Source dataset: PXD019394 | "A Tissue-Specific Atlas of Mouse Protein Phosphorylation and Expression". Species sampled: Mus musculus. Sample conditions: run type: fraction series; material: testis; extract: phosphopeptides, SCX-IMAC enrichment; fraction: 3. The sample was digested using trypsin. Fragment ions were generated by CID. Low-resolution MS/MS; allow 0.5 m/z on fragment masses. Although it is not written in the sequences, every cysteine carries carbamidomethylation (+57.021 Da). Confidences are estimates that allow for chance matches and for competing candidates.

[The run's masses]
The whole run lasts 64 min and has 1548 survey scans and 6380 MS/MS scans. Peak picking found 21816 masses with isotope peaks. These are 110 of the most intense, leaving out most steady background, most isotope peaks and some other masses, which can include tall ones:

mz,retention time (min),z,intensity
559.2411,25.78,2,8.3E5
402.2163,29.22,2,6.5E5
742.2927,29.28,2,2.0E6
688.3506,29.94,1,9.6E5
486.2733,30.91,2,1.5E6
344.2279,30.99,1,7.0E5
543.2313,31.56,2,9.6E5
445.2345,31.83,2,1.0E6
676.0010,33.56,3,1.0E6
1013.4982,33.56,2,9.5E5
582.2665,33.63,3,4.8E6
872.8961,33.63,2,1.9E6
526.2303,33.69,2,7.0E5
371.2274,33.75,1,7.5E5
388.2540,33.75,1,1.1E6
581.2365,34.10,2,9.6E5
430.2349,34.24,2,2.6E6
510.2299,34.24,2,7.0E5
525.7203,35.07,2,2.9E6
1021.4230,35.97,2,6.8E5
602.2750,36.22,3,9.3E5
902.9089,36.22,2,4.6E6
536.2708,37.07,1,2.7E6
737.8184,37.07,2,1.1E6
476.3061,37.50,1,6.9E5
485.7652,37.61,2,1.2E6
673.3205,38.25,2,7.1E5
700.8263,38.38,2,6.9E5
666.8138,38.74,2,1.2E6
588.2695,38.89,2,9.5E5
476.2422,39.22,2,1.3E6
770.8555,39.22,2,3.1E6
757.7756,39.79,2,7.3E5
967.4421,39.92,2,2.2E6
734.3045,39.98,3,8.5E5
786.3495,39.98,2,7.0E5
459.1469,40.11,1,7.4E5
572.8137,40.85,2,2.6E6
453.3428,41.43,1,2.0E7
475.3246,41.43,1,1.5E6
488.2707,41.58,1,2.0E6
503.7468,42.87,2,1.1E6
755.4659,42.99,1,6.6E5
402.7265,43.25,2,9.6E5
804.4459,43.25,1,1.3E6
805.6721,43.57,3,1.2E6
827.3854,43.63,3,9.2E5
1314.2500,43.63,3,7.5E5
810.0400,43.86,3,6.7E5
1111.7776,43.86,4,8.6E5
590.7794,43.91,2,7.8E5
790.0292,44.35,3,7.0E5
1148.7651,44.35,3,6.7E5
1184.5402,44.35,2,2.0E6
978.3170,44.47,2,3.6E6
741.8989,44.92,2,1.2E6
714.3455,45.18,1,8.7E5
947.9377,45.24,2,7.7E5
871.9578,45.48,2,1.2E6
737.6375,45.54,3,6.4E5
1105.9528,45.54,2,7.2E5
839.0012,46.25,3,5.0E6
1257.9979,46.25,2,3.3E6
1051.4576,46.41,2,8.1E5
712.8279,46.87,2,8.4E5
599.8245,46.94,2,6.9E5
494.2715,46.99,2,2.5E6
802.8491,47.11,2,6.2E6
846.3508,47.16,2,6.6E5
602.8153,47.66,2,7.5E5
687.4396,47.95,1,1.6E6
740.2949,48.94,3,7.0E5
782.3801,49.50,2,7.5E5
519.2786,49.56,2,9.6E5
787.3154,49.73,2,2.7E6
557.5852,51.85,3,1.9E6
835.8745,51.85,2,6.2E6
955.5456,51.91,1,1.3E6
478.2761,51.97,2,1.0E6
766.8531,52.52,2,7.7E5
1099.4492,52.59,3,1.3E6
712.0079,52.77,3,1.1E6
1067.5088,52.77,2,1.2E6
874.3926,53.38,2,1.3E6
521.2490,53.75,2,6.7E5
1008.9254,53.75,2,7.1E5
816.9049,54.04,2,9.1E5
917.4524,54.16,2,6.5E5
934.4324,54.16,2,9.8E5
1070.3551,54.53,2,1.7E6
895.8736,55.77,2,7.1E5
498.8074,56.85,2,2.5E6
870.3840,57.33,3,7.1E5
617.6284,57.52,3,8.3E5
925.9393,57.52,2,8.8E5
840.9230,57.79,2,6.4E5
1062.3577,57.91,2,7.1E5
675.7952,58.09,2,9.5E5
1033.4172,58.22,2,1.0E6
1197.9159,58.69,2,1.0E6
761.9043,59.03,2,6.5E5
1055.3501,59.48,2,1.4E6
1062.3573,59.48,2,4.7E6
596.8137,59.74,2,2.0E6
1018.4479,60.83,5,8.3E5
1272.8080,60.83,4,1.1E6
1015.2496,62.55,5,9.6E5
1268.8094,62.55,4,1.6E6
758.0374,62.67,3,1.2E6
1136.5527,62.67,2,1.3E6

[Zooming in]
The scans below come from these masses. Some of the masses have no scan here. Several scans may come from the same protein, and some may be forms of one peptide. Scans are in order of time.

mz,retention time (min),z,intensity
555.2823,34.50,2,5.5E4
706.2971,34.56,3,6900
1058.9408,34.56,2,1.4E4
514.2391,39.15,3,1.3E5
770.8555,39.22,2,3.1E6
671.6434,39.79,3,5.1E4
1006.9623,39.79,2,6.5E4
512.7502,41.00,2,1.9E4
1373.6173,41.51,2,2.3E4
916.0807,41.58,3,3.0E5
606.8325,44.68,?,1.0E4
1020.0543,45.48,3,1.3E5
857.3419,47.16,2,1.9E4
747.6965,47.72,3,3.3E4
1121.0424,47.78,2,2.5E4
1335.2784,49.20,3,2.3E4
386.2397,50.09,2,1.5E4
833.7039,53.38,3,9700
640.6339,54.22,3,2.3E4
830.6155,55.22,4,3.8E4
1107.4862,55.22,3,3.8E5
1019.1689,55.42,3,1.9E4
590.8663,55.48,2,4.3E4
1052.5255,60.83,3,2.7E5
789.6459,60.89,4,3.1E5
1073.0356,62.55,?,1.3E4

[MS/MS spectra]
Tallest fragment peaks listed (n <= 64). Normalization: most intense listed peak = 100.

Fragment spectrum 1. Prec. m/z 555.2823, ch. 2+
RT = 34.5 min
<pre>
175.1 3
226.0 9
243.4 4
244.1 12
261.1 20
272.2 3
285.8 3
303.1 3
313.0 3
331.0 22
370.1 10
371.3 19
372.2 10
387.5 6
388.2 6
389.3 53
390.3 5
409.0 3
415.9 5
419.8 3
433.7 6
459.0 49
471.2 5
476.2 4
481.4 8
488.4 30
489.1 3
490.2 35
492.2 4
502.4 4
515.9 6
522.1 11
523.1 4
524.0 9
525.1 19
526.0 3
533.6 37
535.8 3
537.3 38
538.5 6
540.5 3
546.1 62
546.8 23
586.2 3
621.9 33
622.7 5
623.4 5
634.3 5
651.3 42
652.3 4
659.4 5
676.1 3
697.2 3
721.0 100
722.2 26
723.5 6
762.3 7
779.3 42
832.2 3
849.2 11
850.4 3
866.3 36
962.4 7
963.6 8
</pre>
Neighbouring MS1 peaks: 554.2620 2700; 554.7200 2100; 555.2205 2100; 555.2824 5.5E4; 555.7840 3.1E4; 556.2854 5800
Labelled peaks:
| m/z | ion |
|---|---|
| 261.1 | y2 |
| 389.3 | y3 |
| 488.4 | y4 |
| 651.3 | y5 |
| 779.3 | y7 |
| 866.3 | y8 |
| 433.7 | y8^2 |
| 490.2 | y9^2 |
| 244.1 | b2 |
| 331.0 | b3 |
| 388.2 | b4 |
| 459.0 | b5 |
| 621.9 | b6 |
| 721.0 | b7 |
| 849.2 | b8 |
| 471.2 | y4-17 |
| 634.3 | y5-17 |
| 762.3 | y7-17 |
| 962.4 | y9-17 |
| 226.0 | b2-18 |
| 313.0 | b3-18 |
| 370.1 | b4-18 |
| 832.2 | b8-17 |
| 303.1 | a3 |
| 546.1 | precursor-18^2 |
| 652.3 | y5+i |
ID: [+43.0058]-SISGAYVQNK
Probability: 0.90

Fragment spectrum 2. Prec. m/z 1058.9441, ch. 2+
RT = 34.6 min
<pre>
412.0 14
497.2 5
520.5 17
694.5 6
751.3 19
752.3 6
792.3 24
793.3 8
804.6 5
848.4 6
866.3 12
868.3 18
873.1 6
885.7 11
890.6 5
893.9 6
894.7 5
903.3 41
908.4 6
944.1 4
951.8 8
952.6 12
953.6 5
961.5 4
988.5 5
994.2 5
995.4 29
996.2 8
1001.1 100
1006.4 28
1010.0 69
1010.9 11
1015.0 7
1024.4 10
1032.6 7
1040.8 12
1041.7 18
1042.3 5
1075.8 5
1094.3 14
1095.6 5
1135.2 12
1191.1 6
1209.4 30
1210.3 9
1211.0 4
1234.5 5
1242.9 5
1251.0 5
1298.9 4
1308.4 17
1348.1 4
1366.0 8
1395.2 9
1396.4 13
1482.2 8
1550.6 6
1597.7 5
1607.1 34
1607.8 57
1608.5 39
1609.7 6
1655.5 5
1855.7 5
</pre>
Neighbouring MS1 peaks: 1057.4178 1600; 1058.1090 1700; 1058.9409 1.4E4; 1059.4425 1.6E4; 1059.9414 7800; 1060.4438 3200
Labelled peaks:
| m/z | ion |
|---|---|
| 520.5 | y5 |
| 751.3 | y7 |
| 866.3 | y8 |
| 995.4 | y9 |
| 1094.3 | y10 |
| 1209.4 | y11 |
| 1308.4 | y12 |
| 1607.8 | y15 |
| 804.6 | y15^2 |
| 868.3 | y16^2 |
| 951.8 | y17^2 |
| 908.4 | b8 |
| 1597.7 | b14 |
| 848.4 | y8-18 |
| 903.3 | y17-98^2 |
| 412.0 | b4-98 |
| 792.3 | b7-17 |
| 1006.4 | b9-17 |
| 1024.4 | b10-98 |
| 1234.5 | b11-17 |
| 1010.0 | precursor-98^2 |
| 752.3 | y7+i |
| 793.3 | b7-17+i |
| 996.2 | y9+i |
| 1210.3 | y11+i |
ID: ITS[+79.9663]QPDSVDVEDCASSAQK
Probability: 0.85
Runners-up: IT[+79.9663]SQPDSVDVEDCASSAQK (0.10)
These differ only in where the modification sits.

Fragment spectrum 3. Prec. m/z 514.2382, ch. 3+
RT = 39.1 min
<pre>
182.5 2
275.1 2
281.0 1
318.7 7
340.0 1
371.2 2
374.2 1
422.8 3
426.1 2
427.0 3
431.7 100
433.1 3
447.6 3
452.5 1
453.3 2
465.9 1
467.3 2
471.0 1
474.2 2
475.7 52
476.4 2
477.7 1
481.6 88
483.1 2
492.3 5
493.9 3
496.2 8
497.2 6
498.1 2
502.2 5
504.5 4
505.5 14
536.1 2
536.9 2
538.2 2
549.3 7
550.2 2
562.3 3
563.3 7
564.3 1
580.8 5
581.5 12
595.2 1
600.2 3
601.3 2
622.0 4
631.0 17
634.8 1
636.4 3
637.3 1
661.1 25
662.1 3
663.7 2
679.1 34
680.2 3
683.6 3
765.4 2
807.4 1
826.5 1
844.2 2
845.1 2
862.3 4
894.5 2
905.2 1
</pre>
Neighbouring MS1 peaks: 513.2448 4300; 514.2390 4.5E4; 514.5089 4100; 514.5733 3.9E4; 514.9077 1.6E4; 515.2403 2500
Labelled peaks:
| m/z | ion |
|---|---|
| 549.3 | y4 |
| 636.4 | y5 |
| 318.7 | y5^2 |
| 862.3 | y7 |
| 431.7 | y7^2 |
| 631.0 | y11^2 |
| 679.1 | b6 |
| 453.3 | b8^2 |
| 562.3 | b5-18 |
| 661.1 | b6-18 |
| 807.4 | b8-98 |
| 496.2 | b10-98^2 |
| 481.6 | precursor-98^3 |
| 550.2 | y4+i |
| 637.3 | y5+i |
| 662.1 | b6-18+i |
| 680.2 | b6+i |
ID: S[+79.9663]LPTTVPESPNYR
Probability: 0.95

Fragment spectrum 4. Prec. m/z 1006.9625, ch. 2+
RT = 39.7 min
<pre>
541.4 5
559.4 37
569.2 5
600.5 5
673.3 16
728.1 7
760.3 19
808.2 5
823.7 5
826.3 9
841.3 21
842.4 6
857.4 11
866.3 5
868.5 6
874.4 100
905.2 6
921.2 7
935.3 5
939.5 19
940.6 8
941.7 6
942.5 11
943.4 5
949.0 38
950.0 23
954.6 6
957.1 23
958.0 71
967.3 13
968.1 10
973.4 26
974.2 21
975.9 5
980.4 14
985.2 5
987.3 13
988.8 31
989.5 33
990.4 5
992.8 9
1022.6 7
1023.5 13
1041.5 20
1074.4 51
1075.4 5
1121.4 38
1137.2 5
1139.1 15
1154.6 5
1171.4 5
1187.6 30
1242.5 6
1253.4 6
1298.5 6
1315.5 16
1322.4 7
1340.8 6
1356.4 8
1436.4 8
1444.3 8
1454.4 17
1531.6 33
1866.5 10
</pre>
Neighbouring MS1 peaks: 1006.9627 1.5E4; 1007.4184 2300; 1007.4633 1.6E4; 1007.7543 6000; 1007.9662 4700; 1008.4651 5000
Labelled peaks:
| m/z | ion |
|---|---|
| 559.4 | y5 |
| 673.3 | y6 |
| 760.3 | y7 |
| 874.4 | y8 |
| 973.4 | y9 |
| 1074.4 | y10 |
| 1187.6 | y11 |
| 1315.5 | y12 |
| 1531.6 | y14 |
| 569.2 | b5 |
| 826.3 | b7 |
| 939.5 | b8 |
| 1253.4 | b11 |
| 1454.4 | b13 |
| 1298.5 | y12-17 |
| 728.1 | b7-98 |
| 808.2 | b7-18 |
| 841.3 | b8-98 |
| 921.2 | b8-18 |
| 942.5 | b9-98 |
| 1023.5 | b9-17 |
| 1041.5 | b10-98 |
| 1121.4 | b10-18 |
| 1242.5 | b12-98 |
| 1322.4 | b12-18 |
| 1356.4 | b13-98 |
| 1436.4 | b13-18 |
| 857.4 | y16-98^2 or y8-17 |
| 958.0 | precursor-98^2 |
| 842.4 | b8-98+i |
| 940.6 | b8+i |
| 943.4 | b9-98+i |
| 1075.4 | y10+i |
ID: SNS[+79.9663]LSEQLTVNSNPDTVK
Probability: 0.70
Runners-up: S[+79.9663]NSLSEQLTVNSNPDTVK (0.25)
These differ only in where the modification sits.

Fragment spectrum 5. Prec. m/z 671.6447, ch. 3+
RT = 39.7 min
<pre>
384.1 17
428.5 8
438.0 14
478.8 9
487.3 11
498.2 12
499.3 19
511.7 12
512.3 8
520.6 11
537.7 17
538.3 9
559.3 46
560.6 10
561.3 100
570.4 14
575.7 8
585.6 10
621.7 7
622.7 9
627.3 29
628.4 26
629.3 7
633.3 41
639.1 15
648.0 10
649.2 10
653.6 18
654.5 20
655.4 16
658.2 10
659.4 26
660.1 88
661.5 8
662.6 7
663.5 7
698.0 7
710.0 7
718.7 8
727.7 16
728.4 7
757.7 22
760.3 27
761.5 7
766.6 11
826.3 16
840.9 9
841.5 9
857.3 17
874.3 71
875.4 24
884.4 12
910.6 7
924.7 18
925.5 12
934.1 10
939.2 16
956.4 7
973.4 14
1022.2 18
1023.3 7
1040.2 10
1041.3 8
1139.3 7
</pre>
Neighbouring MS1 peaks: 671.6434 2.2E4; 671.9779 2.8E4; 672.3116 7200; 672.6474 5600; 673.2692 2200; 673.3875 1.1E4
Labelled peaks:
| m/z | ion |
|---|---|
| 559.3 | y5 |
| 760.3 | y7 |
| 874.3 | y8 |
| 973.4 | y9 |
| 487.3 | y9^2 |
| 537.7 | y10^2 |
| 658.2 | y12^2 |
| 826.3 | b7 |
| 520.6 | b9^2 |
| 1139.3 | b10 |
| 570.4 | b10^2 |
| 627.3 | b11^2 |
| 884.4 | b16^2 |
| 934.1 | b17^2 |
| 956.4 | y9-17 |
| 384.1 | b4-18 |
| 728.4 | b7-98 |
| 511.7 | b9-18^2 |
| 561.3 | b10-18^2 |
| 621.7 | b12-98^2 |
| 727.7 | b13^2 or b14-98^2 |
| 857.3 | y8-17 or y16-98^2 |
| 639.1 | precursor-98^3 |
| 875.4 | y8+i |
ID: SNSLS[+79.9663]EQLTVNSNPDTVK
Probability: 0.30
Runners-up: S[+79.9663]NSLSEQLTVNSNPDTVK (0.30); SNS[+79.9663]LSEQLTVNSNPDTVK (0.25)
These differ only in where the modification sits.

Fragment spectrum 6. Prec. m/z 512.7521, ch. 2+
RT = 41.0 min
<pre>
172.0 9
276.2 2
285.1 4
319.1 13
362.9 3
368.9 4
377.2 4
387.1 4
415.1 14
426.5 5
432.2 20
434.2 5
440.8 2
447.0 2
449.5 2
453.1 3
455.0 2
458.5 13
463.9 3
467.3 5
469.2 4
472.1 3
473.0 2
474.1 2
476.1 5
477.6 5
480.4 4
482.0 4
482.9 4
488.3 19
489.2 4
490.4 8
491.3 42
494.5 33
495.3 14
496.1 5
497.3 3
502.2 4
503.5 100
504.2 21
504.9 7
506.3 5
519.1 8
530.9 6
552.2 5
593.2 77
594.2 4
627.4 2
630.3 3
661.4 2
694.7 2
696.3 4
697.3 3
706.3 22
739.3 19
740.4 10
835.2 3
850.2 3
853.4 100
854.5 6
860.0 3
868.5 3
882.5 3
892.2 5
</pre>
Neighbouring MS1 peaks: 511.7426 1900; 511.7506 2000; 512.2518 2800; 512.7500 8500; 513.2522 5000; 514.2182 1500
Labelled peaks:
| m/z | ion |
|---|---|
| 276.2 | y2 |
| 377.2 | y3 |
| 593.2 | y5 |
| 706.3 | y6 |
| 853.4 | y7 |
| 172.0 | b1 |
| 319.1 | b2 |
| 432.2 | b3 |
| 415.1 | b3-17 |
| 502.2 | b4-17 |
| 630.3 | b5-18 |
| 503.5 | precursor-18^2 |
| 594.2 | y5+i |
| 854.5 | y7+i |
ID: [+43.0058]-QFLSETEK
Probability: 0.90

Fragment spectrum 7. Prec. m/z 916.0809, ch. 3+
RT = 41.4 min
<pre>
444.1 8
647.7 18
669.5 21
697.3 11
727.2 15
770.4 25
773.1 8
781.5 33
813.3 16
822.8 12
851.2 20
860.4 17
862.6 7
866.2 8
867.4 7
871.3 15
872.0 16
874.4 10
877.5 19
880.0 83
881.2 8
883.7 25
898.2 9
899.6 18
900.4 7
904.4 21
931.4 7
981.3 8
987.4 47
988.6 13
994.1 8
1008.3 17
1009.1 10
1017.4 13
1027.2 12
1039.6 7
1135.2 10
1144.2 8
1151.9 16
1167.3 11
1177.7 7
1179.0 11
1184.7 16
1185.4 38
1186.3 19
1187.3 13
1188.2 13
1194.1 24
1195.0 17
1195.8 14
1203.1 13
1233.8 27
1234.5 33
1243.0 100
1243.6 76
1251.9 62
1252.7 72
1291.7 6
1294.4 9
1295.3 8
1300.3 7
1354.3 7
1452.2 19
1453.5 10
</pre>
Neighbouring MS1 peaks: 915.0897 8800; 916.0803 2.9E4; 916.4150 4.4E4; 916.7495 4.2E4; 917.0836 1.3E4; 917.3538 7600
Labelled peaks:
| m/z | ion |
|---|---|
| 444.1 | y4 |
| 669.5 | y6 |
| 770.4 | y7 |
| 987.4 | y9 |
| 647.7 | y12^2 |
| 697.3 | y13^2 |
| 781.5 | y15^2 |
| 1017.4 | y20^2 |
| 1144.2 | y22^2 |
| 898.2 | b9 |
| 1027.2 | b10 |
| 1185.4 | b12 |
| 880.0 | b18^2 |
| 1151.9 | b23^2 |
| 881.2 | b9-17 |
| 1167.3 | b12-18 |
| 871.3 | b18-18^2 |
| 1203.1 | b25-98^2 |
| 1243.0 | b25-18^2 |
| 1291.7 | b26-18^2 |
| 860.4 | y17^2 or b19-98^2 |
| 1251.9 | b25^2 or b26-98^2 |
| 883.7 | precursor-98^3 |
| 988.6 | y9+i |
| 1186.3 | b12+i |
ID: TASISSS[+79.9663]PSEGTPAVGSYGCTPQSLPK
Probability: 0.50
Runners-up: TASISS[+79.9663]SPSEGTPAVGSYGCTPQSLPK (0.15); TASIS[+79.9663]SSPSEGTPAVGSYGCTPQSLPK (0.10); TASISSSPSEGT[+79.9663]PAVGSYGCTPQSLPK (0.05); other (0.20)
These differ only in where the modification sits.

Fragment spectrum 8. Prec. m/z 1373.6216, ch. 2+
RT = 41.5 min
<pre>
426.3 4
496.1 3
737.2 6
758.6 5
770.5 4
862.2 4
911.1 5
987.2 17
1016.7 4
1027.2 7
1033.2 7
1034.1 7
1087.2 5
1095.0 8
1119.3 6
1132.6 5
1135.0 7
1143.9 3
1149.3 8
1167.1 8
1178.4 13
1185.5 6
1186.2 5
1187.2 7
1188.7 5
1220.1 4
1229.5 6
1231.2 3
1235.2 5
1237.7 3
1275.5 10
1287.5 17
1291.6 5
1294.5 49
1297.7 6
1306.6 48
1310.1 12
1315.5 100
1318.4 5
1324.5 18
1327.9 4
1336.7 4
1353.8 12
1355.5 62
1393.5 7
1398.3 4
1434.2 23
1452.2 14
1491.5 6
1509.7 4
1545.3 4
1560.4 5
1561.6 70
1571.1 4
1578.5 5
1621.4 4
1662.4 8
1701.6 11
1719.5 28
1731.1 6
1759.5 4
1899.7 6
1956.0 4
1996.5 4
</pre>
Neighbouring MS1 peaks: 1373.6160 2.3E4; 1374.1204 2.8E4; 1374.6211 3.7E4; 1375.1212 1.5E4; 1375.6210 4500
Labelled peaks:
| m/z | ion |
|---|---|
| 987.2 | y9 |
| 1294.5 | y12 |
| 1393.5 | y13 |
| 1561.6 | y15 |
| 1719.5 | y17 |
| 1016.7 | y20^2 |
| 1143.9 | y22^2 |
| 1187.2 | y23^2 |
| 1287.5 | y25^2 |
| 1027.2 | b10 |
| 1452.2 | b15 |
| 1759.5 | b18 |
| 1701.6 | y17-18 |
| 1095.0 | y22-98^2 |
| 1178.4 | y23-18^2 |
| 1087.2 | b12-98 |
| 1167.1 | b12-18 |
| 1434.2 | b15-18 |
| 1491.5 | b16-18 |
| 1578.5 | b17-18 |
| 1324.5 | precursor-98^2 |
ID: TASISSS[+79.9663]PSEGTPAVGSYGCTPQSLPK
Probability: 0.65
Runners-up: TASISS[+79.9663]SPSEGTPAVGSYGCTPQSLPK (0.20); other (0.15)
These differ only in where the modification sits.

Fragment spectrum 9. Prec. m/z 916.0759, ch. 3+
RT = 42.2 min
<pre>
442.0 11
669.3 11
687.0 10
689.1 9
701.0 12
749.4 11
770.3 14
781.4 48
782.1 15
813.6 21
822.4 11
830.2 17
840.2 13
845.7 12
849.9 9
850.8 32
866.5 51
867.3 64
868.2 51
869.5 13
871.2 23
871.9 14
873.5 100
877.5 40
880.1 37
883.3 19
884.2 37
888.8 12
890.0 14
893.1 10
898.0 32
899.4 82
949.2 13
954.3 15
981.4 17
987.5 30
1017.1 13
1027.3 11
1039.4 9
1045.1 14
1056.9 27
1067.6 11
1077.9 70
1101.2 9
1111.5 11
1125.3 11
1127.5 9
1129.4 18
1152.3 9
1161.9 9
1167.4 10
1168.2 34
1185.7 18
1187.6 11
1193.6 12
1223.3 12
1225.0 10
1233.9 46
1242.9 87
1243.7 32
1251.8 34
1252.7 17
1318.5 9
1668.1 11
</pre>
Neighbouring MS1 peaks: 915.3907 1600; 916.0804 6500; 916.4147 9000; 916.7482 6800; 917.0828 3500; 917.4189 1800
Labelled peaks:
| m/z | ion |
|---|---|
| 669.3 | y6 |
| 770.3 | y7 |
| 987.5 | y9 |
| 781.4 | y15^2 |
| 1017.1 | y20^2 |
| 1187.6 | y23^2 |
| 1027.3 | b10 |
| 880.1 | b18^2 |
| 1152.3 | b23^2 |
| 1167.4 | b12-18 |
| 1242.9 | b25-18^2 |
| 1039.4 | b21^2 or b22-98^2 |
| 1251.8 | b26-98^2 or b25^2 |
ID: TASISSS[+79.9663]PSEGTPAVGSYGCTPQSLPK
Probability: 0.45
Runners-up: TASISS[+79.9663]SPSEGTPAVGSYGCTPQSLPK (0.15); TASIS[+79.9663]SSPSEGTPAVGSYGCTPQSLPK (0.10); TASISSSPS[+79.9663]EGTPAVGSYGCTPQSLPK (0.05); other (0.25)
These differ only in where the modification sits.

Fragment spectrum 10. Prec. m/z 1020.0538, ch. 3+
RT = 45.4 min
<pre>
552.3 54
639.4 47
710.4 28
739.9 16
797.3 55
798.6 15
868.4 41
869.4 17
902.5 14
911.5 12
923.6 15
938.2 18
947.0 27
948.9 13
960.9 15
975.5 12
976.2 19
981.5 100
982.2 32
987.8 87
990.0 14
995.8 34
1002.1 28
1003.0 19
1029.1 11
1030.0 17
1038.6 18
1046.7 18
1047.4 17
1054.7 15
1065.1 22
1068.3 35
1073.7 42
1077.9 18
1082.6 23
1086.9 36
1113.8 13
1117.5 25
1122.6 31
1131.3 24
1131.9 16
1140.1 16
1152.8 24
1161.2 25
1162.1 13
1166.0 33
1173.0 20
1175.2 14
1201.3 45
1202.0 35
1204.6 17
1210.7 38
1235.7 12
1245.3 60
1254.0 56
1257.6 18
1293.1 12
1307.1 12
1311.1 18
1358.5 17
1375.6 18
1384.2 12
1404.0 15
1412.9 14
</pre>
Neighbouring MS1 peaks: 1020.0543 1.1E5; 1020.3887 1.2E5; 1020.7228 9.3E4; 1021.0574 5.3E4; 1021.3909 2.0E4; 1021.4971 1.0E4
Labelled peaks:
| m/z | ion |
|---|---|
| 552.3 | y6 |
| 639.4 | y7 |
| 710.4 | y8 |
| 797.3 | y9 |
| 868.4 | y10 |
| 981.5 | y11 |
| 1068.3 | y12 |
| 1173.0 | y23^2 |
| 1307.1 | y25^2 |
| 995.8 | b17^2 |
| 1131.3 | b20^2 |
| 1175.2 | b21^2 |
| 1210.7 | b22^2 |
| 1254.0 | b23^2 |
| 1311.1 | b25^2 |
| 1412.9 | b27^2 |
| 739.9 | b13-98^2 |
| 911.5 | b16-98^2 |
| 1086.9 | b19-18^2 |
| 1082.6 | b20-98^2 |
| 1166.0 | b21-18^2 |
| 1375.6 | b26-18^2 |
| 1404.0 | b27-18^2 |
| 987.8 | precursor-98^3 |
| 869.4 | y10+i |
ID: DSQDTS[+79.9663]AEQS[+79.9663]DHDDEVASLASASGGFGSK
Probability: 0.30
Runners-up: DS[+79.9663]QDTSAEQS[+79.9663]DHDDEVASLASASGGFGSK (0.25); DSQDT[+79.9663]SAEQS[+79.9663]DHDDEVASLASASGGFGSK (0.15); DS[+79.9663]QDTS[+79.9663]AEQSDHDDEVASLASASGGFGSK (0.10); other (0.20)
These differ only in where the modification sits.

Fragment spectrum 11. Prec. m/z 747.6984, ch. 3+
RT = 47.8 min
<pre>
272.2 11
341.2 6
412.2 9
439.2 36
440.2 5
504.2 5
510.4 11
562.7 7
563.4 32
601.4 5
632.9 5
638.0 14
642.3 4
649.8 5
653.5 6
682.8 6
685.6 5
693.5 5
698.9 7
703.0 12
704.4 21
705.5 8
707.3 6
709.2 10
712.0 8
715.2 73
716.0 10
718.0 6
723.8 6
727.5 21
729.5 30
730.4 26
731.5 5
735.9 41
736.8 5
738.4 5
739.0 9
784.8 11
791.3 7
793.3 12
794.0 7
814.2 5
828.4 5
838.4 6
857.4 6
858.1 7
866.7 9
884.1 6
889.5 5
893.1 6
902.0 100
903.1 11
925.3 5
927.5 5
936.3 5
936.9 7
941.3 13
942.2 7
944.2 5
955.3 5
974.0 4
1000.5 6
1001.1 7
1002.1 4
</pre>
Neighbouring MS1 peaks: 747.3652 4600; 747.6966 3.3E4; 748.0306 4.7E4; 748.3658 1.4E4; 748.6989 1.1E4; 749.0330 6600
Labelled peaks:
| m/z | ion |
|---|---|
| 272.2 | y2 |
| 439.2 | y3 |
| 838.4 | y7 |
| 925.3 | y8 |
| 1000.5 | y19^2 |
| 727.5 | b7 |
| 828.4 | b8 |
| 941.3 | b9 |
| 866.7 | b17^2 |
| 902.0 | b18^2 |
| 341.2 | y3-98 |
| 412.2 | y4-98 |
| 653.5 | y6-98 |
| 510.4 | y4 or b5-17 |
| 715.2 | precursor-98^3 |
| 440.2 | y3+i |
| 942.2 | b9+i |
ID: LQLDGSLTLNSSSSSLQAS[+79.9663]PR
Probability: 0.90

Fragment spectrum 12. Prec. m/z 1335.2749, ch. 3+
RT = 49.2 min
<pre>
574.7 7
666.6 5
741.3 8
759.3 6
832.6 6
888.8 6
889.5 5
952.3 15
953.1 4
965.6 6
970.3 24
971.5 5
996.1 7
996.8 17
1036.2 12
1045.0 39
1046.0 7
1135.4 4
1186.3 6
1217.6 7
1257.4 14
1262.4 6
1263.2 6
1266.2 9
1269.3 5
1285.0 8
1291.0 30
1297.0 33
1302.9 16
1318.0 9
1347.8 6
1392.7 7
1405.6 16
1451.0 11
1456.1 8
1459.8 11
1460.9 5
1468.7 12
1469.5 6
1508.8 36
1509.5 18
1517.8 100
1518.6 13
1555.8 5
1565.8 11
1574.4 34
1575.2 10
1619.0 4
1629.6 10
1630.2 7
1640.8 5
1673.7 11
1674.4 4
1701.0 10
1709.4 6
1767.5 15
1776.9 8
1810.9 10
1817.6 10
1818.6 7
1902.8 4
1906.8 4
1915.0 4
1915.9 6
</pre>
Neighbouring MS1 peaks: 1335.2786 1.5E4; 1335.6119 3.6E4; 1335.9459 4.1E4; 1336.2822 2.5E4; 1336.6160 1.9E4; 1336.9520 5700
Labelled peaks:
| m/z | ion |
|---|---|
| 832.6 | y14^2 |
| 1776.9 | y15 |
| 996.8 | y18^2 |
| 1045.0 | y19^2 |
| 1135.4 | y20^2 |
| 1186.3 | y21^2 |
| 1266.2 | y22^2 |
| 1347.8 | y23^2 |
| 1517.8 | y26^2 |
| 1574.4 | y27^2 |
| 1673.7 | y29^2 |
| 1709.4 | y30^2 |
| 970.3 | b10 |
| 1915.9 | b17 |
| 666.6 | y12-98^2 |
| 1565.8 | y14-98 |
| 996.1 | y19-98^2 |
| 1508.8 | y26-18^2 |
| 1915.0 | b18-98 |
| 1257.4 | y22-18^2 or y22-17^2 |
| 1468.7 | y26-98^2 or b27-18^2 |
| 1629.6 | y28-18^2 or y28-17^2 |
| 1302.9 | precursor-98^3 |
ID: TVAISDAAQLPQDYCTT[+79.9663]PGGTLFSTT[+79.9663]PGGTRIIYDR
Probability: 0.50
Runners-up: TVAISDAAQLPQDYCTT[+79.9663]PGGTLFS[+79.9663]TTPGGTRIIYDR (0.15); TVAISDAAQLPQDYCTT[+79.9663]PGGTLFST[+79.9663]TPGGTRIIYDR (0.10); TVAISDAAQLPQDYCT[+79.9663]TPGGTLFSTT[+79.9663]PGGTRIIYDR (0.05); other (0.20)
These differ only in where the modification sits.

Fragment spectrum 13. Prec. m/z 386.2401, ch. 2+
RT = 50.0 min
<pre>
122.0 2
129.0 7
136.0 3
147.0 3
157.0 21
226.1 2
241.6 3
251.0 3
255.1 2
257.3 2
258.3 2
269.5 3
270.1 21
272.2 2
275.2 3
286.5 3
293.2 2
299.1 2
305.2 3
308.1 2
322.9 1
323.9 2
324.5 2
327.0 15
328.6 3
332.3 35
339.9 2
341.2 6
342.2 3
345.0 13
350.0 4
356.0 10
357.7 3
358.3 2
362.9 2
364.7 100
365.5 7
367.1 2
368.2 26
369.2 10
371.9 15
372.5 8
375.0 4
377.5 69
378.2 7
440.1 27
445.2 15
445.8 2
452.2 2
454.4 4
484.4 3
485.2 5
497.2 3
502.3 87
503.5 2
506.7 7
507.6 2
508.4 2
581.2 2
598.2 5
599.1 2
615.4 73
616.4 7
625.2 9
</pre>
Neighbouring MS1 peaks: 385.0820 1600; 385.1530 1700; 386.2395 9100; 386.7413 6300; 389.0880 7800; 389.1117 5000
Labelled peaks:
| m/z | ion |
|---|---|
| 147.0 | y1 |
| 275.2 | y2 |
| 332.3 | y3 |
| 445.2 | y4 |
| 502.3 | y5 |
| 615.4 | y6 |
| 157.0 | b1 |
| 270.1 | b2 |
| 497.2 | b5 |
| 625.2 | b6 |
| 485.2 | y5-17 |
| 377.5 | precursor-18^2 |
| 616.4 | y6+i |
ID: [+43.0058]-LLGLGQK
Probability: 0.90

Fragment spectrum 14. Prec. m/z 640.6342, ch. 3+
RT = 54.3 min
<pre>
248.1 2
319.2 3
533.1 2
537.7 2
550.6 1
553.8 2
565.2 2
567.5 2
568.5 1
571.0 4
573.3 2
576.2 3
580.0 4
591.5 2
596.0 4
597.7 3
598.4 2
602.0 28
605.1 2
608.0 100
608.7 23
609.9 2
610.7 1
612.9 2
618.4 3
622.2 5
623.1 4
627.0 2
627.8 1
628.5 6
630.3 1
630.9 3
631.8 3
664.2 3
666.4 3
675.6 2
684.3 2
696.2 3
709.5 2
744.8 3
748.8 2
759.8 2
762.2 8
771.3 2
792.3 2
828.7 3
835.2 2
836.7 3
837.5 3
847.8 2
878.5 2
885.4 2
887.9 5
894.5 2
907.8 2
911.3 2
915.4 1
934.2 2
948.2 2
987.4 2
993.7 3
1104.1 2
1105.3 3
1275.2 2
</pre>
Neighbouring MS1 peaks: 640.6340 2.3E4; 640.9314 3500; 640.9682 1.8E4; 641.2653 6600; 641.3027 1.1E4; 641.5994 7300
Labelled peaks:
| m/z | ion |
|---|---|
| 319.2 | y3 |
| 618.4 | y5 |
| 580.0 | y11^2 |
| 762.2 | b7 |
| 744.8 | b14^2 |
| 664.2 | b7-98 |
| 878.5 | b17-18^2 |
| 608.0 | precursor-98^3 |
ID: S[+79.9663]PDPDAVADSGPLWLATK
Probability: 0.90

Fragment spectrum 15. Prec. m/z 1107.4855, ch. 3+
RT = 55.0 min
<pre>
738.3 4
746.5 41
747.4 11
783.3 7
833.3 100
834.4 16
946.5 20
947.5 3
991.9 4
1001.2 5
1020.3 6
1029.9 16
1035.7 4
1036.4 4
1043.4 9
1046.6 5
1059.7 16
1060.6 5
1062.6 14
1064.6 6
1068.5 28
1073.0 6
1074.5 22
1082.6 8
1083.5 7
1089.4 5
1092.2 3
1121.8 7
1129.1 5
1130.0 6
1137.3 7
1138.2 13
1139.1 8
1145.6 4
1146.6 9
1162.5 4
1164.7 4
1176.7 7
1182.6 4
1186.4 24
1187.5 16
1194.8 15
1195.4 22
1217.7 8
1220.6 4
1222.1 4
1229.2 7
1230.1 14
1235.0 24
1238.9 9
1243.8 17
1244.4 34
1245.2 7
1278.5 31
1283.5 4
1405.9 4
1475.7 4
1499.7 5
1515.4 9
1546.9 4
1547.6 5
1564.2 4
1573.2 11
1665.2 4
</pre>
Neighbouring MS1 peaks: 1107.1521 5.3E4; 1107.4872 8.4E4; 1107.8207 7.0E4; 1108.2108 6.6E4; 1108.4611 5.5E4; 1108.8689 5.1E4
Labelled peaks:
| m/z | ion |
|---|---|
| 746.5 | y6 |
| 833.3 | y7 |
| 946.5 | y8 |
| 1059.7 | y9 |
| 1217.7 | y11 |
| 1546.9 | y14 |
| 1035.7 | y19^2 |
| 1176.7 | y21^2 |
| 1244.4 | b23^2 |
| 1499.7 | b28^2 |
| 1573.2 | b29^2 |
| 783.3 | b8-98 |
| 1046.6 | b20-98^2 |
| 1195.4 | b23-98^2 |
| 1235.0 | b23-18^2 |
| 1238.9 | b24-98^2 |
| 1278.5 | b24-18^2 |
| 1074.5 | precursor-98^3 |
| 747.4 | y6+i |
| 834.4 | y7+i |
| 947.5 | y8+i |
| 1060.6 | y9+i |
ID: LLGSS[+79.9663]DDLSS[+79.9663]DSEGHIAEESALLSPQQAFR at M+1
Probability: 0.20
Runners-up: LLGS[+79.9663]SDDLSS[+79.9663]DSEGHIAEESALLSPQQAFR at M+1 (0.20); LLGSSDDLS[+79.9663]S[+79.9663]DSEGHIAEESALLSPQQAFR at M+1 (0.10); LLGSS[+79.9663]DDLS[+79.9663]SDSEGHIAEESALLSPQQAFR at M+1 (0.10); other (0.40)
These differ only in where the modification sits.

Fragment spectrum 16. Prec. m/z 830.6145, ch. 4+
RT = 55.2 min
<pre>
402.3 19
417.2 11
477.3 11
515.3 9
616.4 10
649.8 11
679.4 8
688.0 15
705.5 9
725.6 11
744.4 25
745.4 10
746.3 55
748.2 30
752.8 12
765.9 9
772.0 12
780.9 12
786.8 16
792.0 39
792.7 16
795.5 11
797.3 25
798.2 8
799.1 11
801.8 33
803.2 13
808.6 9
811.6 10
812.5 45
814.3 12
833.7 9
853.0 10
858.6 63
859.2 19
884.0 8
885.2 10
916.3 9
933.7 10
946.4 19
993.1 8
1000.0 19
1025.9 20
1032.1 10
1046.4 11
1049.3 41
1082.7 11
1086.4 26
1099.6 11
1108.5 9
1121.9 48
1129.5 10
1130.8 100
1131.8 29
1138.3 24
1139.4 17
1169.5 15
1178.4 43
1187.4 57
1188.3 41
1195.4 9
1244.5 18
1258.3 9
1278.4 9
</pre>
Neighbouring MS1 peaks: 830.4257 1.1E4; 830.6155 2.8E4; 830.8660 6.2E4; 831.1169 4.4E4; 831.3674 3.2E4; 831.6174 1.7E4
Labelled peaks:
| m/z | ion |
|---|---|
| 746.3 | y6 |
| 833.7 | y7 |
| 946.4 | y8 |
| 1130.8 | y10 |
| 1187.4 | b22^2 |
| 1046.4 | b20-98^2 |
| 1121.9 | b21-18^2 |
| 1178.4 | b22-18^2 |
| 1032.1 | y18^2 or y28^3 |
| 1131.8 | y10+i |
ID: LLGSSDDLS[+79.9663]SDSEGHIAEES[+79.9663]ALLSPQQAFR
Probability: 0.25
Runners-up: LLGSSDDLSS[+79.9663]DSEGHIAEES[+79.9663]ALLSPQQAFR (0.15); LLGSSDDLSSDS[+79.9663]EGHIAEES[+79.9663]ALLSPQQAFR (0.10); LLGSSDDLS[+79.9663]SDS[+79.9663]EGHIAEESALLSPQQAFR (0.10); other (0.40)
These differ only in where the modification sits.

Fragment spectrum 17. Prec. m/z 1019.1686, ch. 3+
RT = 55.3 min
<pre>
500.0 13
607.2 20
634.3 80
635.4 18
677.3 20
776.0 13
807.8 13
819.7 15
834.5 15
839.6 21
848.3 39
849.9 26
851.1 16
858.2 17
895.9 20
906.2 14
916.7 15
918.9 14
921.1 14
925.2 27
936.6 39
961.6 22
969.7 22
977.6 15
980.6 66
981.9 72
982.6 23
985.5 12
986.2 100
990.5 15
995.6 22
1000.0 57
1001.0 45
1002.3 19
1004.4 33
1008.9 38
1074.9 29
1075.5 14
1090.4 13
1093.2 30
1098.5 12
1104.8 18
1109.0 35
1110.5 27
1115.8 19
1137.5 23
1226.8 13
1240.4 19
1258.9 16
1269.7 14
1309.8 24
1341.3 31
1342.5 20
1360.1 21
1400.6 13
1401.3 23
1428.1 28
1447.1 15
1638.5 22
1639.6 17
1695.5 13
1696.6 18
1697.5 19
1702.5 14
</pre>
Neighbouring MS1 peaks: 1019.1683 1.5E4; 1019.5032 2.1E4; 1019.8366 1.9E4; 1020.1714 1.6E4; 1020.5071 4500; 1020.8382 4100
Labelled peaks:
| m/z | ion |
|---|---|
| 634.3 | y6 |
| 834.5 | y8 |
| 1240.4 | y12 |
| 1341.3 | y13 |
| 1638.5 | y16 |
| 819.7 | y16^2 |
| 1695.5 | y17 |
| 848.3 | y17^2 |
| 981.9 | y20^2 |
| 1093.2 | b10 |
| 858.2 | b17^2 |
| 1696.6 | b17-18 |
| 986.2 | precursor-98^3 |
| 635.4 | y6+i |
| 1342.5 | y13+i |
| 1639.6 | y16+i |
| 1697.5 | b17-18+i |
ID: TLS[+79.9663]PETITVAPAVGPLSTMSSTTVTEAGTR
Probability: 0.35
Runners-up: TLSPETIT[+79.9663]VAPAVGPLSTMSSTTVTEAGTR (0.10); T[+79.9663]LSPETITVAPAVGPLSTMSSTTVTEAGTR (0.05); TLSPET[+79.9663]ITVAPAVGPLSTMSSTTVTEAGTR (0.05); other (0.45)
These differ only in where the modification sits.

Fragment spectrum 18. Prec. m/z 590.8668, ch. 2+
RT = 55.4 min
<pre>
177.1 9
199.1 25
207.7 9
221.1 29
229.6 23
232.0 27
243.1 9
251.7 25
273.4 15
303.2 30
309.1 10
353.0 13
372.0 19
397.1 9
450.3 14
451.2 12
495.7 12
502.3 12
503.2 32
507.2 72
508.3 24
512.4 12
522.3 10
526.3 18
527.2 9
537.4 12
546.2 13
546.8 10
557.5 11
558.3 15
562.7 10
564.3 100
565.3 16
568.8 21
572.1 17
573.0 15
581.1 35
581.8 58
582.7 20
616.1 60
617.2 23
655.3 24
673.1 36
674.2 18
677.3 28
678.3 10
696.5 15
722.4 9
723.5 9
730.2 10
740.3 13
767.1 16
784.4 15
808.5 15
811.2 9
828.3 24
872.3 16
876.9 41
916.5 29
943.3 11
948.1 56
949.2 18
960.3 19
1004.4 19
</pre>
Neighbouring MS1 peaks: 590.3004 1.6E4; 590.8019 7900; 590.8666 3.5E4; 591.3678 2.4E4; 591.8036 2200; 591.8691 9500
Labelled peaks: none made
ID: no reliable match

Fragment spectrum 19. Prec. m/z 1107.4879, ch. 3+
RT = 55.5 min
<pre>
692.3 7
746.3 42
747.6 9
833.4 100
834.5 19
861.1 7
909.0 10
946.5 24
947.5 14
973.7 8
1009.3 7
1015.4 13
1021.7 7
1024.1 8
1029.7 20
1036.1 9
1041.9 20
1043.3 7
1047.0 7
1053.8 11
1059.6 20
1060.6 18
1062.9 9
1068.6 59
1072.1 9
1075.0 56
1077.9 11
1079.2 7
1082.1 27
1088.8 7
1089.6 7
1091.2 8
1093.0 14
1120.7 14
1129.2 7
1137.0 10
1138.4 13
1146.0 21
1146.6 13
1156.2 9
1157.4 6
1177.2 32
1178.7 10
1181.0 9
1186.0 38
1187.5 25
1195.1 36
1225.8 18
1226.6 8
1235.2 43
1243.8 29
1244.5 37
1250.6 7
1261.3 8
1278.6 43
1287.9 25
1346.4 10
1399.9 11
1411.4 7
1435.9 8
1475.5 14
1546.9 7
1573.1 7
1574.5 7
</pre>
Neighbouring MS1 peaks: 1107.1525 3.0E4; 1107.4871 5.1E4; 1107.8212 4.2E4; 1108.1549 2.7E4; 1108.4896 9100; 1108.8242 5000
Labelled peaks:
| m/z | ion |
|---|---|
| 746.3 | y6 |
| 833.4 | y7 |
| 946.5 | y8 |
| 1059.6 | y9 |
| 1093.0 | y20^2 |
| 1137.0 | y21^2 |
| 1250.6 | b11 |
| 1187.5 | b22^2 |
| 1244.5 | b23^2 |
| 1287.9 | b24^2 |
| 1399.9 | b26^2 |
| 1573.1 | b29^2 |
| 1082.1 | b21-98^2 |
| 1138.4 | b22-98^2 |
| 1178.7 | b22-18^2 |
| 1195.1 | b23-98^2 |
| 1235.2 | b23-18^2 |
| 1278.6 | b24-18^2 |
| 834.5 | y7+i |
| 947.5 | y8+i |
ID: LLGSS[+79.9663]DDLS[+79.9663]SDSEGHIAEESALLSPQQAFR at M+1
Probability: 0.15
Runners-up: LLGS[+79.9663]SDDLS[+79.9663]SDSEGHIAEESALLSPQQAFR at M+1 (0.15); LLGS[+79.9663]S[+79.9663]DDLSSDSEGHIAEESALLSPQQAFR at M+1 (0.10); LLGSS[+79.9663]DDLSS[+79.9663]DSEGHIAEESALLSPQQAFR at M+1 (0.10); other (0.50)
These differ only in where the modification sits.

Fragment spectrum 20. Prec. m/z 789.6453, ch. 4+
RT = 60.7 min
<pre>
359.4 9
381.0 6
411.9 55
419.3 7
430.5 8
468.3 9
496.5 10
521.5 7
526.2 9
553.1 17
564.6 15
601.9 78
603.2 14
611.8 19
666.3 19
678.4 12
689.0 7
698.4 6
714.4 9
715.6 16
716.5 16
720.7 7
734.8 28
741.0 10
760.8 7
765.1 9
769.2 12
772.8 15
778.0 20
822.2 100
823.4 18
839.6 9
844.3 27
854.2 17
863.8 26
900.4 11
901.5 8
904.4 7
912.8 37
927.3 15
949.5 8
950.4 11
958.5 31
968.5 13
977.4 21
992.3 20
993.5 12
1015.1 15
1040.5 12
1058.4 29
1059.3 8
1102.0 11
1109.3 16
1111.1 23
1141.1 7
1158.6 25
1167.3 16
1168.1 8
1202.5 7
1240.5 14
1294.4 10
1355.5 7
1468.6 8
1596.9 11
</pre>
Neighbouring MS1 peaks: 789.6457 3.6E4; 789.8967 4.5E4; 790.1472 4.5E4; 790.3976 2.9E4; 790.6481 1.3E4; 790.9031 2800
Labelled peaks:
| m/z | ion |
|---|---|
| 359.4 | y3 |
| 822.2 | y7 |
| 411.9 | y7^2 |
| 468.3 | y8^2 |
| 992.3 | y9 |
| 1202.5 | y11 |
| 601.9 | y11^2 |
| 666.3 | y12^2 |
| 844.3 | y15^2 |
| 958.5 | y17^2 |
| 1015.1 | y18^2 |
| 1058.4 | y19^2 |
| 698.4 | b8 |
| 769.2 | b9 |
| 927.3 | b11 |
| 1040.5 | b12 |
| 1240.5 | b14 |
| 1355.5 | b15 |
| 678.4 | b15^2 |
| 1468.6 | b16 |
| 734.8 | b16^2 |
| 1596.9 | b17 |
| 863.8 | b18^2 |
| 912.8 | b19^2 |
| 977.4 | b20^2 |
| 1111.1 | b23^2 |
| 419.3 | y8-98^2 |
| 949.5 | y17-18^2 |
| 968.5 | b20-18^2 |
| 1158.6 | b24-18^2 |
| 526.2 | y4 or b6 |
| 553.1 | y11-98^2 or y10^2 |
| 1102.0 | b23-18^2 or y21-98^2 |
| 823.4 | y7+i |
| 993.5 | y9+i |
ID: GPGQVSTAASALSLDLQEVEPLGLPQAS[+79.9663]PSR
Probability: 0.95
Runners-up: GPGQVSTAASALSLDLQEVEPLGLPQASPS[+79.9663]R (0.05)
These differ only in where the modification sits.

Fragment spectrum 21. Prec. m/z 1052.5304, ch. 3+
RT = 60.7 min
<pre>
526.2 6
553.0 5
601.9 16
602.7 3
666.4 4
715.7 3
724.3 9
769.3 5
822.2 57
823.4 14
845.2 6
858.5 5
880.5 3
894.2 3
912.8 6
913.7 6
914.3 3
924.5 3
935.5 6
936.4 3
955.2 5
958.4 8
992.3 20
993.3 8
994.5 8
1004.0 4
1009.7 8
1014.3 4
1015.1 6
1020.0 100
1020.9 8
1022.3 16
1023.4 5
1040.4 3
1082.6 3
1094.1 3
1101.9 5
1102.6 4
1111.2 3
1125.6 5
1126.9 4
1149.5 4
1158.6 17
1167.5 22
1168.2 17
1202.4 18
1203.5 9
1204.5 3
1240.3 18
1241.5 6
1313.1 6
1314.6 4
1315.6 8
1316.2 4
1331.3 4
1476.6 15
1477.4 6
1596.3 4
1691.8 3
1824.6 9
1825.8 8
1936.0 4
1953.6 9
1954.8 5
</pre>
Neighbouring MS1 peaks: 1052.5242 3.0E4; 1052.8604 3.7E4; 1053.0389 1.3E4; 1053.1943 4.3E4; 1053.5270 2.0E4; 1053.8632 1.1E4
Same neutral mass as scan 20, at another charge and at about the same time. The peaks in common include scan 20's b23^2, y7, y9, y11, y11^2, y12^2, y17^2 and y18^2.
Labelled peaks:
| m/z | ion |
|---|---|
| 822.2 | y7 |
| 935.5 | y8 |
| 992.3 | y9 |
| 1202.4 | y11 |
| 601.9 | y11^2 |
| 1331.3 | y12 |
| 666.4 | y12^2 |
| 715.7 | y13^2 |
| 958.4 | y17^2 |
| 1015.1 | y18^2 |
| 769.3 | b9 |
| 1040.4 | b12 |
| 1240.3 | b14 |
| 1824.6 | b19 |
| 912.8 | b19^2 |
| 1953.6 | b20 |
| 1082.6 | b22^2 |
| 1111.2 | b23^2 |
| 1167.5 | b24^2 |
| 724.3 | y7-98 |
| 894.2 | y9-98 |
| 1009.7 | y19-98^2 |
| 1022.3 | b12-18 |
| 1158.6 | b24-18^2 |
| 1315.6 | y25^2 or b27^2 |
| 1020.0 | precursor-98^3 |
| 823.4 | y7+i |
| 936.4 | y8+i |
| 993.3 | y9+i |
| 1203.5 | y11+i |
| 1825.8 | b19+i |
ID: GPGQVSTAASALSLDLQEVEPLGLPQAS[+79.9663]PSR
Probability: 0.75
Runners-up: GPGQVSTAASALSLDLQEVEPLGLPQASPS[+79.9663]R (0.15)
These differ only in where the modification sits.

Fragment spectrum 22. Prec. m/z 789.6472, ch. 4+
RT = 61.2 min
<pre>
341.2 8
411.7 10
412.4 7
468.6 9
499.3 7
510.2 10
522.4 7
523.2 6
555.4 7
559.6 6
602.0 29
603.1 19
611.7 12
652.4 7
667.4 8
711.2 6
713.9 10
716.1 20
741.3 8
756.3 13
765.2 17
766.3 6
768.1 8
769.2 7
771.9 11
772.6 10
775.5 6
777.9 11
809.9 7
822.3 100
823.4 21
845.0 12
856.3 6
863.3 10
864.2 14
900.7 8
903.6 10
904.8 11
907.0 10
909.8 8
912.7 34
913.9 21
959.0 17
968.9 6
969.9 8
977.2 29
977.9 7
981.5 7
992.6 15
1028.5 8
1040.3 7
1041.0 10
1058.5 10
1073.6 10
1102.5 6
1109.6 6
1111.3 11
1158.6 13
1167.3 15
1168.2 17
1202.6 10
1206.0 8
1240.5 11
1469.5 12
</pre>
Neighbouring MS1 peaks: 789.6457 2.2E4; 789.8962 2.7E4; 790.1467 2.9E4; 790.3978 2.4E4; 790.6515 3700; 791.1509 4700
The same precursor as scan 20. Shared peaks include scan 20's b23^2, y7, y7^2, y8^2, y9, y11, y11^2 and y19^2.
Labelled peaks:
| m/z | ion |
|---|---|
| 822.3 | y7 |
| 411.7 | y7^2 |
| 468.6 | y8^2 |
| 992.6 | y9 |
| 1202.6 | y11 |
| 602.0 | y11^2 |
| 716.1 | y13^2 |
| 1058.5 | y19^2 |
| 856.3 | b10 |
| 1240.5 | b14 |
| 863.3 | b18^2 |
| 912.7 | b19^2 |
| 1111.3 | b23^2 |
| 341.2 | y3-18 |
| 499.3 | y5-98 |
| 909.8 | y17-98^2 |
| 1109.6 | b13-18 |
| 1073.6 | b22-18^2 |
| 1158.6 | b24-18^2 |
| 765.2 | precursor-98^4 |
| 823.4 | y7+i |
ID: GPGQVSTAASALSLDLQEVEPLGLPQAS[+79.9663]PSR
Probability: 0.65
Runners-up: GPGQVSTAASALSLDLQEVEPLGLPQASPS[+79.9663]R (0.25)
These differ only in where the modification sits.

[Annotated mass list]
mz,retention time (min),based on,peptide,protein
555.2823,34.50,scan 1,[+43.0058]-SISGAYVQNK,Nasp
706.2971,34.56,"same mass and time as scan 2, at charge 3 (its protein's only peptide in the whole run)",ITS[+79.9663]QPDSVDVEDCASSAQK (site uncertain),Cep72 (rests on one peptide)
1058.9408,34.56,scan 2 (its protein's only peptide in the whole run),ITS[+79.9663]QPDSVDVEDCASSAQK (site uncertain),Cep72 (rests on one peptide)
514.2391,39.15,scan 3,S[+79.9663]LPTTVPESPNYR,Larp1
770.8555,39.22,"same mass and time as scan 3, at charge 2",S[+79.9663]LPTTVPESPNYR,Larp1
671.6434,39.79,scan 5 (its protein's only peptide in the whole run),SNSLS[+79.9663]EQLTVNSNPDTVK (site uncertain),Fkbp15 (rests on one peptide)
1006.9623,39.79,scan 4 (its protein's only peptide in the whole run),SNS[+79.9663]LSEQLTVNSNPDTVK (site uncertain),Fkbp15 (rests on one peptide)
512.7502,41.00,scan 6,[+43.0058]-QFLSETEK,Uchl1
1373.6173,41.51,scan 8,TASISSS[+79.9663]PSEGTPAVGSYGCTPQSLPK (site uncertain),Larp1
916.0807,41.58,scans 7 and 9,TASISSS[+79.9663]PSEGTPAVGSYGCTPQSLPK (site uncertain),Larp1
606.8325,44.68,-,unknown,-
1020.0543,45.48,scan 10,DSQDTS[+79.9663]AEQS[+79.9663]DHDDEVASLASASGGFGSK (site uncertain),Edc4
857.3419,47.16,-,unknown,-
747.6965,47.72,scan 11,LQLDGSLTLNSSSSSLQAS[+79.9663]PR,Edc4
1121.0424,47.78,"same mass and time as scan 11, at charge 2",LQLDGSLTLNSSSSSLQAS[+79.9663]PR,Edc4
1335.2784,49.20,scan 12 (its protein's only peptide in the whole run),TVAISDAAQLPQDYCTT[+79.9663]PGGTLFSTT[+79.9663]PGGTRIIYDR (only a guess),"Eif4ebp2, if the peptide is right (rests on one peptide)"
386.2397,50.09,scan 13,[+43.0058]-LLGLGQK,Nasp
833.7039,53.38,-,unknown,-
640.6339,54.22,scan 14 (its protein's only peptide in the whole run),S[+79.9663]PDPDAVADSGPLWLATK,Usp19 (rests on one peptide)
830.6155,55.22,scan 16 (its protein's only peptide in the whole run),LLGSSDDLS[+79.9663]SDSEGHIAEES[+79.9663]ALLSPQQAFR (only a guess),"Tbc1d1, if the peptide is right (rests on one peptide)"
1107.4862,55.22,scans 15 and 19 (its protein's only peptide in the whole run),LLGSS[+79.9663]DDLSS[+79.9663]DSEGHIAEESALLSPQQAFR at M+1 (only a guess),"Tbc1d1, if the peptide is right (rests on one peptide)"
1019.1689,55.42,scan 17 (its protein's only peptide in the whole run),TLS[+79.9663]PETITVAPAVGPLSTMSSTTVTEAGTR (only a guess),"Wnk1, if the peptide is right (rests on one peptide)"
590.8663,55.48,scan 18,unknown,-
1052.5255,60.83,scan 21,GPGQVSTAASALSLDLQEVEPLGLPQAS[+79.9663]PSR (site uncertain),Edc4
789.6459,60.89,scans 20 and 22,GPGQVSTAASALSLDLQEVEPLGLPQAS[+79.9663]PSR (site uncertain),Edc4
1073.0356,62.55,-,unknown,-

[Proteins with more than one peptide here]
- Scans 1 and 13: 2 peptides of Nuclear autoantigenic sperm protein (Nasp, Q99MD9). These scans cover residues 46-52 and 242-251 of its 773 residues.
- Scans 3, 7 and 8: 2 peptides of La-related protein 1 (Larp1, Q6ZQ58). These scans cover residues 743-755 and 822-848 of its 1072 residues. Scan 9 may belong here too.
- Scans 10, 11, 20, 21 and 22: 3 peptides of Enhancer of mRNA-decapping protein 4 (Edc4, Q3UJB9). These scans cover residues 662-682, 700-730 and 875-903 of its 1406 residues.